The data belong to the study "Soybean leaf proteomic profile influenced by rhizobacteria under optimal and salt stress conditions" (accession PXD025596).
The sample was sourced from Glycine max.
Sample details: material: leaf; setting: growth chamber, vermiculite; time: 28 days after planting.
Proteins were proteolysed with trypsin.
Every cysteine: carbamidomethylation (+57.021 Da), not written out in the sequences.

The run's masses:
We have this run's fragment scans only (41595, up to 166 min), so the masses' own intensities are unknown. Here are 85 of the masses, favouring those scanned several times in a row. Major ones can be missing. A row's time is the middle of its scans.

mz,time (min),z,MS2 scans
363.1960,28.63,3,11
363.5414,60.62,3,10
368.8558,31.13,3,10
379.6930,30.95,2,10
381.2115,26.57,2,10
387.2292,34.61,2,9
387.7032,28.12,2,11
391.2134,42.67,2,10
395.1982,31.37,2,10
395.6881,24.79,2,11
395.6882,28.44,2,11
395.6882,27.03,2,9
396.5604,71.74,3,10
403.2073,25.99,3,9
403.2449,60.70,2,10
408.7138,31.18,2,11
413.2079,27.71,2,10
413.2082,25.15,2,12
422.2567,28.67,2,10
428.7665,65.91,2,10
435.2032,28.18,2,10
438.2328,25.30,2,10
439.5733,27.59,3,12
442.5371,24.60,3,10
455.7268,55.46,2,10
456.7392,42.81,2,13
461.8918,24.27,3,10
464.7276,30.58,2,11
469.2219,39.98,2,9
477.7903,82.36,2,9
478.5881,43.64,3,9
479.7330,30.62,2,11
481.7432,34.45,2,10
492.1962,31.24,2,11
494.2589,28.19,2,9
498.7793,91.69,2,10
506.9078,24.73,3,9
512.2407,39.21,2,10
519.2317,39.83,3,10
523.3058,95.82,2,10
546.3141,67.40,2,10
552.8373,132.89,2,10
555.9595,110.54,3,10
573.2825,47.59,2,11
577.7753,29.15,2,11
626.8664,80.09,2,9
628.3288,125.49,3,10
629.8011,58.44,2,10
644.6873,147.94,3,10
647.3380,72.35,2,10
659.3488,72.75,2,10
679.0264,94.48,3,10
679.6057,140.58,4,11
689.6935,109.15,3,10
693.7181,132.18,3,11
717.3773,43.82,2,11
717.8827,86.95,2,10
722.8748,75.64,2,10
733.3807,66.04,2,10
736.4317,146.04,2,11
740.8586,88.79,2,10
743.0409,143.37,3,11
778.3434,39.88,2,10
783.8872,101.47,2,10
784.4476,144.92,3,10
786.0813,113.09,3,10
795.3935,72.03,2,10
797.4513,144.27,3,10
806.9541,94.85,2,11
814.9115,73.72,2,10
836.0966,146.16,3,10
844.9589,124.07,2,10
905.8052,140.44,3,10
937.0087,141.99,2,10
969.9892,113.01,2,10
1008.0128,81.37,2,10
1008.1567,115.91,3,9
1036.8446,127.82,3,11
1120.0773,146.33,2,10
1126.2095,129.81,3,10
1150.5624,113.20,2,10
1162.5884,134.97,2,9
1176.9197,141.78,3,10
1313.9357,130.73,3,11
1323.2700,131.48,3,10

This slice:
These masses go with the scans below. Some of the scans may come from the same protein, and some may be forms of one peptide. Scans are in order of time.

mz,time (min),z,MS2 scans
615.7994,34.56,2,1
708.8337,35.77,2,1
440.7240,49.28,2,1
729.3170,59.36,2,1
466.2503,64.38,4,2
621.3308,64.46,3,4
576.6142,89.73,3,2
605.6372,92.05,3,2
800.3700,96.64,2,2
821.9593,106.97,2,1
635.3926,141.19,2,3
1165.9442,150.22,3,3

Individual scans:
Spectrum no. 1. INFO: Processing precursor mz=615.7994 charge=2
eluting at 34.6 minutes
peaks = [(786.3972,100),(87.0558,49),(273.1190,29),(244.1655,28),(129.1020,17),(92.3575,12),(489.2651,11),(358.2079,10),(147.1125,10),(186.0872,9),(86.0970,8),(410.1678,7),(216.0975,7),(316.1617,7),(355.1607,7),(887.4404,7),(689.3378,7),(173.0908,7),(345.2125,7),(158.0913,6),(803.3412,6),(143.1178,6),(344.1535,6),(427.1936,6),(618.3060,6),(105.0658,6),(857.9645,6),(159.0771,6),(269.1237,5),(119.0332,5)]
Peaks accounted for: y1 +K 147.1125; y2 +P 244.1655; y3 +T 345.2125; y5 +GS 489.2651; y6 +E 618.3060; y7 +A 689.3378; y8 +P 786.3972; y9 +T 887.4404; b2 +AS 159.0771; b3 +N 273.1190; b4 +A 344.1535; y1-H2O 129.1020; b5-H2O 427.1936; a4 316.1617; NA-CO internal 158.0913; AT internal 173.0908; NA internal 186.0872; PAEG internal 355.1607; imm(N) 87.0558
Sequence: ASNATPAEGSTPK (secure)
Protein: Tetratricopeptide SHNi-TPR domain-containing protein (LOC100789496, I1LHJ6)

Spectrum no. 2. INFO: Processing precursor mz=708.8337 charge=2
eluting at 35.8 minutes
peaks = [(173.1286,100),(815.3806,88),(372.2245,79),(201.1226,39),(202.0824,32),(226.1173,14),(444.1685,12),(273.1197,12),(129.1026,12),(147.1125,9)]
Peaks accounted for: y1 +K 147.1125; y3 +PQ 372.2245; y8 815.3806; b2 +TV 201.1226; y1-H2O 129.1026; a2 173.1286; SN internal 202.0824; PQ internal 226.1173; SNA internal 273.1197
Sequence: TVSNAEPSGSDPQK (probable)
Protein: Tetratricopeptide SHNi-TPR domain-containing protein (LOC100789496, I1LHJ6)

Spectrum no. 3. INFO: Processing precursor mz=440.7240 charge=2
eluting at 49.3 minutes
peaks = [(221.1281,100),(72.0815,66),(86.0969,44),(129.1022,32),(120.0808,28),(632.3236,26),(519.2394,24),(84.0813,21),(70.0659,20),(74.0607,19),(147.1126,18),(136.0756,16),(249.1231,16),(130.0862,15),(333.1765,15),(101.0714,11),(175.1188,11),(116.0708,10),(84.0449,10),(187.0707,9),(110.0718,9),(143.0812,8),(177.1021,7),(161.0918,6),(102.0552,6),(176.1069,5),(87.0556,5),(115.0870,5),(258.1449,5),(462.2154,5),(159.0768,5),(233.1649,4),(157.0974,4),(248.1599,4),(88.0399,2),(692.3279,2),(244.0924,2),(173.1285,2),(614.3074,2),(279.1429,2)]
Peaks accounted for: y1 +K 147.1126; y3 +GE 333.1765; y4 +E 462.2154; y5 +G 519.2394; y6 +I 632.3236; b2 +TF 249.1231; y1-H2O 129.1022; y1-NH3 130.0862; y2-H2O 258.1449; y6-H2O 614.3074; a1 74.0607; a2 221.1281; GE-CO internal 159.0768; GE internal 187.0707; GEG internal 244.0924; imm(E-H2O) 84.0449; imm(K-NH3) 84.0813; imm(L/I) 86.0969; imm(E) 102.0552; imm(F) 120.0808
Sequence: TFIGEGEK (secure)
Protein: Protein COFACTOR ASSEMBLY OF COMPLEX C SUBUNIT B CCB1, chloroplastic (LOC100803392, A0A0R0KZZ6)

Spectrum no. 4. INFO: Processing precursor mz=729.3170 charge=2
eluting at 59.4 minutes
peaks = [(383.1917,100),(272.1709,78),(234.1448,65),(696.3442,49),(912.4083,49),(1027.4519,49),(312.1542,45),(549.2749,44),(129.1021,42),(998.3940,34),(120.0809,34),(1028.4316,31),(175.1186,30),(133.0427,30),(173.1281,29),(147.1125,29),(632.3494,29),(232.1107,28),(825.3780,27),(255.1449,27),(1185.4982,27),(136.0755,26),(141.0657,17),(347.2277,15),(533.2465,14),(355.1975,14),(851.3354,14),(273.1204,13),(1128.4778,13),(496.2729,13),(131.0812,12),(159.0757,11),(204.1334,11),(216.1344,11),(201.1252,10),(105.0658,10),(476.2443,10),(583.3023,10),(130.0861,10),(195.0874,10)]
Peaks accounted for: y1 +R 175.1186; y2 +P 272.1709; y4 +YN 549.2749; y5 +F 696.3442; y6 +E 825.3780; y7 +S 912.4083; y8 +D 1027.4519; y9 +T 1128.4778; y10 +G 1185.4982; b2 +GT 159.0757; b3 +N 273.1204; y2-NH3 255.1449; b2-H2O 141.0657; a2 131.0812; imm(F) 120.0809; imm(Y) 136.0755
Sequence: GTNGTDSEFYNPR (secure)
Protein: PsbP C-terminal domain-containing protein (LOC100305670, I1KTL9)

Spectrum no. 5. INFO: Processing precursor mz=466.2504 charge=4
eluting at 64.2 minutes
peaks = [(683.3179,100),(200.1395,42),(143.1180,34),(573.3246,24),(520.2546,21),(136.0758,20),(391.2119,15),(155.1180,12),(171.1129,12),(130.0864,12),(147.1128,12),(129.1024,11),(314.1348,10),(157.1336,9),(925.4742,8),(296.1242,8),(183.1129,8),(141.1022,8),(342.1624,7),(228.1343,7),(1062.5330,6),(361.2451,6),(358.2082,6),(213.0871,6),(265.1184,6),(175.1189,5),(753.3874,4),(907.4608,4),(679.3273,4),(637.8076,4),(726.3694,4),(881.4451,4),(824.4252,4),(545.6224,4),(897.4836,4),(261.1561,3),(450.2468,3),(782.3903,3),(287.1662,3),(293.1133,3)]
Peaks accounted for: y1 +K 147.1128; y3 +TL 361.2451; y5 +PD 573.3246; y5^2 287.1662; y15^3 545.6224; b2 +NI 228.1343; y1-H2O 129.1024; y1-NH3 130.0864; a2 200.1395; PDT-H2O internal 296.1242; PDT internal 314.1348
Sequence: NIAIGRPEEATHPDTLK (probable)
Protein: Tonoplast intrinsic protein (SPCP1, A0A0R4J307)

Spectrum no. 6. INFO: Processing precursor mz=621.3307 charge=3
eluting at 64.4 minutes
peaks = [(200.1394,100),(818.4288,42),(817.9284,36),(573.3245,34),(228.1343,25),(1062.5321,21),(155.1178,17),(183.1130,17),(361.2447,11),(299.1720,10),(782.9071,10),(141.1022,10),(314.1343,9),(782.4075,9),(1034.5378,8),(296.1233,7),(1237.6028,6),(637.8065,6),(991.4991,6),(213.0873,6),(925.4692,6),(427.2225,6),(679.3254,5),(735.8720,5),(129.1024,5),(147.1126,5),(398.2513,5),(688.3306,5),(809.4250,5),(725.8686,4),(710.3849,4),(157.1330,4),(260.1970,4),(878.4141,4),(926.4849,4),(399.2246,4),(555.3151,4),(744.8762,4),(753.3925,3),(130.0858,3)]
Same neutral mass as scan 5, at another charge and at about the same time. The peaks in common include scan 5's b2, y1, y3 and y5.
Peaks accounted for: y1 +K 147.1126; y2 +L 260.1970; y3 +T 361.2447; y5 +PD 573.3245; y6 +H 710.3849; y11 1237.6028; y13^2 +GR 725.8686; y14^2 +I 782.4075; y15^2 +A 817.9284; b2 +NI 228.1343; b3 +A 299.1720; y1-H2O 129.1024; y1-NH3 130.0858; y5-H2O 555.3151; a2 200.1394; PD internal 213.0873; PDT-H2O internal 296.1233; PDT internal 314.1343; AIGR internal 398.2513; y14^2 isotope 782.9071; y15^2 isotope 818.4288
Sequence: NIAIGRPEEATHPDTLK (secure)
Protein: Tonoplast intrinsic protein (SPCP1, A0A0R4J307)

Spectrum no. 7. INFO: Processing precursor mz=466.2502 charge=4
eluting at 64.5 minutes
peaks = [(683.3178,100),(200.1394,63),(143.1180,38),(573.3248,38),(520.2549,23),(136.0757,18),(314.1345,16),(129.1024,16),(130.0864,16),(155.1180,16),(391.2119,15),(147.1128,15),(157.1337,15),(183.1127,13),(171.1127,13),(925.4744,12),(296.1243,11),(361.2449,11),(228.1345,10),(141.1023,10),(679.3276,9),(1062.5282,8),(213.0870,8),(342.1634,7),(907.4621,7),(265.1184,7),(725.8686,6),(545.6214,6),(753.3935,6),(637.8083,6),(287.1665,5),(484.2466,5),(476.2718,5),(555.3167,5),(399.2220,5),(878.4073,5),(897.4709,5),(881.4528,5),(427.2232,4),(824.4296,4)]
The same precursor as scan 5 and at about the same time. Shared peaks include scan 5's b2, y1, y3, y5, y5^2 and y15^3.
Peaks accounted for: y1 +K 147.1128; y3 +TL 361.2449; y4 +D 476.2718; y5 +P 573.3248; y5^2 287.1665; y13^2 725.8686; y13^3 484.2466; y15^3 +AI 545.6214; b2 +NI 228.1345; y1-H2O 129.1024; y1-NH3 130.0864; y5-H2O 555.3167; a2 200.1394; PDT-H2O internal 296.1243; PDT internal 314.1345
Sequence: NIAIGRPEEATHPDTLK (probable)
Protein: Tonoplast intrinsic protein (SPCP1, A0A0R4J307)

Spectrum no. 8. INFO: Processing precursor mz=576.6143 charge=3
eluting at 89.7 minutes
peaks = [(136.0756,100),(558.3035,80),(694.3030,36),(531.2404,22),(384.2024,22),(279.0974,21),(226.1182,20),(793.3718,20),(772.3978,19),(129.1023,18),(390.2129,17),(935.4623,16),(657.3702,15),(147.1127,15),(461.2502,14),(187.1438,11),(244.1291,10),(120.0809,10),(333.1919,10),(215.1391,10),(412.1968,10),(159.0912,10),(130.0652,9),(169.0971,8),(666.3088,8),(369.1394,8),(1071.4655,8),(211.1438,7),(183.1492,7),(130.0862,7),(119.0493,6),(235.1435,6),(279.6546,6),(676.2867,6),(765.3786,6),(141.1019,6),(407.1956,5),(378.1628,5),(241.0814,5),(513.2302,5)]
Peaks accounted for: y1 +K 147.1127; y2 +W 333.1919; y3 +G 390.2129; y4 +A 461.2502; y5 +P 558.3035; y5^2 279.6546; y6 +V 657.3702; y7 +D 772.3978; y8 +Y 935.4623; b2 +KD 244.1291; b5 +SAE 531.2404; b6 +Y 694.3030; b7 +V 793.3718; b9 +YD 1071.4655; y1-H2O 129.1023; y1-NH3 130.0862; b2-H2O 226.1182; b5-H2O 513.2302; b6-H2O 676.2867; a6 666.3088; a7 765.3786; PA-CO internal 141.1019; PA internal 169.0971; YD internal 279.0974; VYD internal 378.1628; PAGW internal 412.1968; imm(Y) 136.0756; imm(W) 159.0912
Sequence: KDSAEYVYDVPAGWK (secure)
Protein: PsbP C-terminal domain-containing protein (LOC100305670, I1KTL9)

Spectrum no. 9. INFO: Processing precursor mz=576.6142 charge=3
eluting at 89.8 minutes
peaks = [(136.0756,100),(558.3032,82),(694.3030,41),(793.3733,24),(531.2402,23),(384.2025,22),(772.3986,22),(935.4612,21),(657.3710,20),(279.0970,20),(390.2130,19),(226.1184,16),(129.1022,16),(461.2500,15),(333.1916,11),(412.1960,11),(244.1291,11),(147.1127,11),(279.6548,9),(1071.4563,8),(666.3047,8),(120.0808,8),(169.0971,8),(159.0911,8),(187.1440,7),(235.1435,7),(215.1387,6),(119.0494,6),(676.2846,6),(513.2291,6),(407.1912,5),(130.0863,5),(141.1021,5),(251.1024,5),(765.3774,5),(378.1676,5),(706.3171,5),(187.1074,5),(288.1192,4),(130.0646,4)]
Same precursor as scan 8 and at about the same time. Shared peaks include scan 8's y2, y3, y4, y5, y5^2, y6, y7 and y8.
Peaks accounted for: y1 +K 147.1127; y2 +W 333.1916; y3 +G 390.2130; y4 +A 461.2500; y5 +P 558.3032; y5^2 279.6548; y6 +V 657.3710; y7 +D 772.3986; y8 +Y 935.4612; b2 +KD 244.1291; b5 +SAE 531.2402; b6 +Y 694.3030; b7 +V 793.3733; b9 +YD 1071.4563; y1-H2O 129.1022; y1-NH3 130.0863; b2-H2O 226.1184; b5-H2O 513.2291; a6 666.3047; a7 765.3774; PA-CO internal 141.1021; PA internal 169.0971; YD-CO internal 251.1024; YD internal 279.0970; SAE internal 288.1192; VYD internal 378.1676; PAGW internal 412.1960; imm(Y) 136.0756; imm(W) 159.0911
Sequence: KDSAEYVYDVPAGWK (secure)
Protein: PsbP C-terminal domain-containing protein (LOC100305670, I1KTL9)

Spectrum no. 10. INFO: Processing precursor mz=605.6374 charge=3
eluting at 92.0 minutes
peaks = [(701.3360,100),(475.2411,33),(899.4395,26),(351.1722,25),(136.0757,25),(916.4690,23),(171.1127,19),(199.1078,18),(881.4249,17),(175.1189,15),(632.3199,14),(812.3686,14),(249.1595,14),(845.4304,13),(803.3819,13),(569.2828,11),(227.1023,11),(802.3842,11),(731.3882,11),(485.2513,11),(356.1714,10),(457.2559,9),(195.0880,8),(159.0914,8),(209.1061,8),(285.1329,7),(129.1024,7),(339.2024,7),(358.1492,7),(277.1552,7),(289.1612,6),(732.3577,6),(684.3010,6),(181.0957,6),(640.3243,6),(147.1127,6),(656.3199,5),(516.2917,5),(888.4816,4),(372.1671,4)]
Peaks accounted for: y1 +R 175.1189; y2 +N 289.1612; y3 +W 475.2411; y5 +PE 701.3360; y5^2 351.1722; y6 +T 802.3842; y7 +P 899.4395; b2 +LY 277.1552; b4 +AH 485.2513; b5 +F 632.3199; b6 +V 731.3882; b7 +N 845.4304; b8 +A 916.4690; y7-H2O 881.4249; a2 249.1595; a4 457.2559; PT-CO internal 171.1127; PT-H2O internal 181.0957; PT internal 199.1078; PE internal 227.1023; HF internal 285.1329; AHF internal 356.1714; YAH internal 372.1671; imm(Y) 136.0757; imm(W) 159.0914
Sequence: LYAHFVNAPTPEWNR (secure)
Protein: PsbP C-terminal domain-containing protein (LOC100305670, I1KTL9)

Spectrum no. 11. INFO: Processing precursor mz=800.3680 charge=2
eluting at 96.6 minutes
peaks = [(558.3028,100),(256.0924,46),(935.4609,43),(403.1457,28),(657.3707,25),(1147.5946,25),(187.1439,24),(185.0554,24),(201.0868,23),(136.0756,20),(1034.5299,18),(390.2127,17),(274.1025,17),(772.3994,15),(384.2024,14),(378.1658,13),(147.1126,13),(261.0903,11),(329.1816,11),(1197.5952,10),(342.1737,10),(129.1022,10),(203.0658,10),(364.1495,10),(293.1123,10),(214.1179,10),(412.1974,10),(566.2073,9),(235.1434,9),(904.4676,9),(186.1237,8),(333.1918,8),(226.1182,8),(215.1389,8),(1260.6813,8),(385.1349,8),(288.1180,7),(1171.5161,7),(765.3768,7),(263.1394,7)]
Relative to scan 9, the neutral mass is about 128.10 Da lighter. Recurring here: that scan's y1, y2, y3, y5, y6, y7 and y8. Moved by the same mass: that scan's b5 to 403.1457 (b4 here), b6 to 566.2073 (b5 here).
Peaks accounted for: y1 +K 147.1126; y2 +W 333.1918; y3 +G 390.2127; y5 +PA 558.3028; y6 +V 657.3707; y7 +D 772.3994; y8 +Y 935.4609; y9 +V 1034.5299; y10 +Y 1197.5952; b2 +DS 203.0658; b3 +A 274.1025; b4 +E 403.1457; b5 +Y 566.2073; y1-H2O 129.1022; b2-H2O 185.0554; b3-H2O 256.0924; b4-H2O 385.1349; AE internal 201.0868; PAG internal 226.1182; YV-CO internal 235.1434; YV internal 263.1394; SAE internal 288.1180; EY internal 293.1123; AEY internal 364.1495; VYD internal 378.1658; PAGW internal 412.1974; imm(Y) 136.0756
Sequence: DSAEYVYDVPAGWK (secure)
Protein: PsbP C-terminal domain-containing protein (LOC100305670, I1KTL9)

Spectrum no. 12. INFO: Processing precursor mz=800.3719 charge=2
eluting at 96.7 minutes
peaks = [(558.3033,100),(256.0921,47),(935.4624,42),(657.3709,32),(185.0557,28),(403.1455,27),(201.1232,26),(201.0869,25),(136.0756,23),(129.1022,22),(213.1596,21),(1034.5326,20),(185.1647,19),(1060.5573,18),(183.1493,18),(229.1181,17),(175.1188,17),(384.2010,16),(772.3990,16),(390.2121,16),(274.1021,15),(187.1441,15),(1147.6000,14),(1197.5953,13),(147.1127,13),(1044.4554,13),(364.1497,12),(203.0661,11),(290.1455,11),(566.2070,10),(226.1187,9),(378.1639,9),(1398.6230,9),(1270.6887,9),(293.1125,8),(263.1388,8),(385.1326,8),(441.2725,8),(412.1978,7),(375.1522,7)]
Same precursor as scan 11 and at about the same time. Recurring here: that scan's y1, y3, y5, y6, y7, y8, y9 and y10.
Peaks accounted for: y1 +K 147.1127; y3 +GW 390.2121; y5 +PA 558.3033; y6 +V 657.3709; y7 +D 772.3990; y8 +Y 935.4624; y9 +V 1034.5326; y10 +Y 1197.5953; b2 +DS 203.0661; b3 +A 274.1021; b4 +E 403.1455; b5 +Y 566.2070; y1-H2O 129.1022; b2-H2O 185.0557; b3-H2O 256.0921; b4-H2O 385.1326; a4 375.1522; AE internal 201.0869; PAG internal 226.1187; YV internal 263.1388; EY internal 293.1125; AEY internal 364.1497; VYD internal 378.1639; PAGW internal 412.1978; imm(Y) 136.0756
Sequence: DSAEYVYDVPAGWK (secure)
Protein: PsbP C-terminal domain-containing protein (LOC100305670, I1KTL9)

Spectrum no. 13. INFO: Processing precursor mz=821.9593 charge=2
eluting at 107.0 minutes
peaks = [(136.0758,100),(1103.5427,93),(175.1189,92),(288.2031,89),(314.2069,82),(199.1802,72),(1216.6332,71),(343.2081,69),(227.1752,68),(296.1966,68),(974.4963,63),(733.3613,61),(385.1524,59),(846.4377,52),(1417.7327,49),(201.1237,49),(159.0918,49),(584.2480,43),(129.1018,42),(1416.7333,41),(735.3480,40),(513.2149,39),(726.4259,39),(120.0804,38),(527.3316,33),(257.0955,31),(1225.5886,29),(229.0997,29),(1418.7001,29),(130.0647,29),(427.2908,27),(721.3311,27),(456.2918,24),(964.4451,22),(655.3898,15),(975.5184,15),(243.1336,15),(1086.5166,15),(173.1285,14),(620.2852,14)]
Peaks accounted for: y1 +R 175.1189; y6 733.3613; y7 +I 846.4377; y8 +Q 974.4963; y9 +E 1103.5427; y10 +L 1216.6332; y12 +SL 1416.7333; b2 +LI 227.1752; b3 +S 314.2069; b4 +L 427.2908; y9-NH3 1086.5166; b3-H2O 296.1966; a2 199.1802; IS-CO internal 173.1285; IS internal 201.1237; LE internal 243.1336; y12 isotope 1417.7327
Sequence: LISLLEQINNQTTR (secure)
Protein: Uncharacterized protein (LOC100786356, I1K301)

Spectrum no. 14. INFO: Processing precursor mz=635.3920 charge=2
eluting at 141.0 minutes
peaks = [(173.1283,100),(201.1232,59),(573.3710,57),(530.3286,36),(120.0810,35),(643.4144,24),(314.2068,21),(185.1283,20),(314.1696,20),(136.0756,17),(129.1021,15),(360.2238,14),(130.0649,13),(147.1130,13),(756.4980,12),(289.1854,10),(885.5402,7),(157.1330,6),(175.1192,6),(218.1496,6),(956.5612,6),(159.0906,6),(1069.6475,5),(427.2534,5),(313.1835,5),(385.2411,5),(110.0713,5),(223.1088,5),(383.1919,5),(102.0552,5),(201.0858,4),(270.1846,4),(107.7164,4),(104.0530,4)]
Peaks accounted for: y1 +K 147.1130; y2 +A 218.1496; y3 +A 289.1854; y4 +A 360.2238; y6 +GI 530.3286; y7 +L 643.4144; y8 +I 756.4980; y9 +E 885.5402; b2 +SI 201.1232; b3 +L 314.2068; b4 +A 385.2411; y1-H2O 129.1021; a2 173.1283; LA-CO internal 157.1330; LA internal 185.1283; AE internal 201.0858; LAE internal 314.1696; ILAE internal 427.2534; imm(E) 102.0552
Sequence: SILAEILGIAAAK (secure)
Protein: Tetratricopeptide SHNi-TPR domain-containing protein (LOC100789496, I1LHJ6)

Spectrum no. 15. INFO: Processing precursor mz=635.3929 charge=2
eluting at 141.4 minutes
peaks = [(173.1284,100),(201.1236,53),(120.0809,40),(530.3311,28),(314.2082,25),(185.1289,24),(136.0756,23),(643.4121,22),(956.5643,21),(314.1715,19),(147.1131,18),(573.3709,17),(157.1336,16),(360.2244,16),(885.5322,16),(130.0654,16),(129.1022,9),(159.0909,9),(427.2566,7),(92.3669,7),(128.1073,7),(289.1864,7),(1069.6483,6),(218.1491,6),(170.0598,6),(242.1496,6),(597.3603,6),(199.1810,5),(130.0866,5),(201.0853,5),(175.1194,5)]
The same precursor as scan 14 and at about the same time. Recurring here: scan 14's b3, y1, y2, y3, y4, y6, y7 and y9.
Peaks accounted for: y1 +K 147.1131; y2 +A 218.1491; y3 +A 289.1864; y4 +A 360.2244; y6 +GI 530.3311; y7 +L 643.4121; y9 +EI 885.5322; y10 +A 956.5643; y11 +L 1069.6483; b2 +SI 201.1236; b3 +L 314.2082; y1-H2O 129.1022; y1-NH3 130.0866; a2 173.1284; LA-CO internal 157.1336; LA internal 185.1289; AE internal 201.0853; GIA internal 242.1496; LAE internal 314.1715; ILAE internal 427.2566
Sequence: SILAEILGIAAAK (secure)
Protein: Tetratricopeptide SHNi-TPR domain-containing protein (LOC100789496, I1LHJ6)

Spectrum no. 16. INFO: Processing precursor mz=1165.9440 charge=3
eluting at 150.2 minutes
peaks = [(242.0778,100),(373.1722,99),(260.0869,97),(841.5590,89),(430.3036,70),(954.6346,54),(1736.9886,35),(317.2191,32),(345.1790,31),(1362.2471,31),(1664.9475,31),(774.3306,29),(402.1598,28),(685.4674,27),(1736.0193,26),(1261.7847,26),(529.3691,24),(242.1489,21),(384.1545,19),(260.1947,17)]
Peaks accounted for: y2 +LK 260.1947; y3 +G 317.2191; y4 +L 430.3036; y5 +V 529.3691; y7 +GV 685.4674; y9 +GV 841.5590; y10 +I 954.6346; y13 +GHI 1261.7847; y17 1664.9475; y18 +A 1736.0193; b3 +DSG 260.0869; b4 +L 373.1722; b8 774.3306; b3-H2O 242.0778; a4 345.1790; LQ internal 242.1489; QTGD internal 402.1598
Sequence: DSGLQTGDPAGFTLADTLACGSVGHIIGVGVVLGLK (probable)
Protein: Photosystem I reaction center subunit psaK, chloroplastic (LOC100785563, I1L250)

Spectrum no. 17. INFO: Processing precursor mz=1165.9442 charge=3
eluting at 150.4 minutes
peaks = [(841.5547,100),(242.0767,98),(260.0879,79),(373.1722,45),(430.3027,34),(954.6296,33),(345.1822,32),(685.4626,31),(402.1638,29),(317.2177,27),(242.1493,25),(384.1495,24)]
Same precursor as scan 16 and at about the same time. The peaks in common include that scan's b3, b4, y3, y4, y7, y9 and y10.
Peaks accounted for: y3 +GLK 317.2177; y4 +L 430.3027; y7 +GVV 685.4626; y9 +GV 841.5547; y10 +I 954.6296; b3 +DSG 260.0879; b4 +L 373.1722; b3-H2O 242.0767; LQ internal 242.1493; QTGD internal 402.1638
Sequence: DSGLQTGDPAGFTLADTLACGSVGHIIGVGVVLGLK (uncertain)
Protein: Photosystem I reaction center subunit psaK, chloroplastic (LOC100785563, I1L250), if the peptide is right

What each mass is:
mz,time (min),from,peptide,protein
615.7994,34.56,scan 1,ASNATPAEGSTPK,Tetratricopeptide SHNi-TPR domain-containing protein (I1LHJ6)
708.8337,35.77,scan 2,TVSNAEPSGSDPQK,Tetratricopeptide SHNi-TPR domain-containing protein (I1LHJ6)
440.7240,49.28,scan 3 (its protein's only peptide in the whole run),TFIGEGEK,"Protein COFACTOR ASSEMBLY OF COMPLEX C SUBUNIT B CCB1, chloroplastic (A0A0R0KZZ6) (rests on one peptide)"
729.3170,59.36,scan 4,GTNGTDSEFYNPR,PsbP C-terminal domain-containing protein (I1KTL9)
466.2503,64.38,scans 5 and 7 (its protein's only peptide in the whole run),NIAIGRPEEATHPDTLK,SPCP1 (rests on one peptide)
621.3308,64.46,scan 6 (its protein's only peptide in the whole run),NIAIGRPEEATHPDTLK,SPCP1 (rests on one peptide)
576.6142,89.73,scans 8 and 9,KDSAEYVYDVPAGWK,PsbP C-terminal domain-containing protein (I1KTL9)
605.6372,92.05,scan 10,LYAHFVNAPTPEWNR,PsbP C-terminal domain-containing protein (I1KTL9)
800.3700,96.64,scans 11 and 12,DSAEYVYDVPAGWK,PsbP C-terminal domain-containing protein (I1KTL9)
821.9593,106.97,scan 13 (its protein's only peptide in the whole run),LISLLEQINNQTTR,Uncharacterized protein (I1K301) (rests on one peptide)
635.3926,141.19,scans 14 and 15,SILAEILGIAAAK,Tetratricopeptide SHNi-TPR domain-containing protein (I1LHJ6)
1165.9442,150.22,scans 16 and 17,DSGLQTGDPAGFTLADTLACGSVGHIIGVGVVLGLK,"Photosystem I reaction center subunit psaK, chloroplastic (I1L250)"

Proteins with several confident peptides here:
- Scans 1, 2, 14 and 15: 3 peptides of Tetratricopeptide SHNi-TPR domain-containing protein (LOC100789496, I1LHJ6). These scans cover residues 49-62, 380-392 and 447-459 of its 475 residues.
- Scans 4, 8, 9, 10, 11 and 12: 4 peptides of PsbP C-terminal domain-containing protein (LOC100305670, I1KTL9). These scans cover residues 98-112, 122-134 and 214-228 of its 246 residues.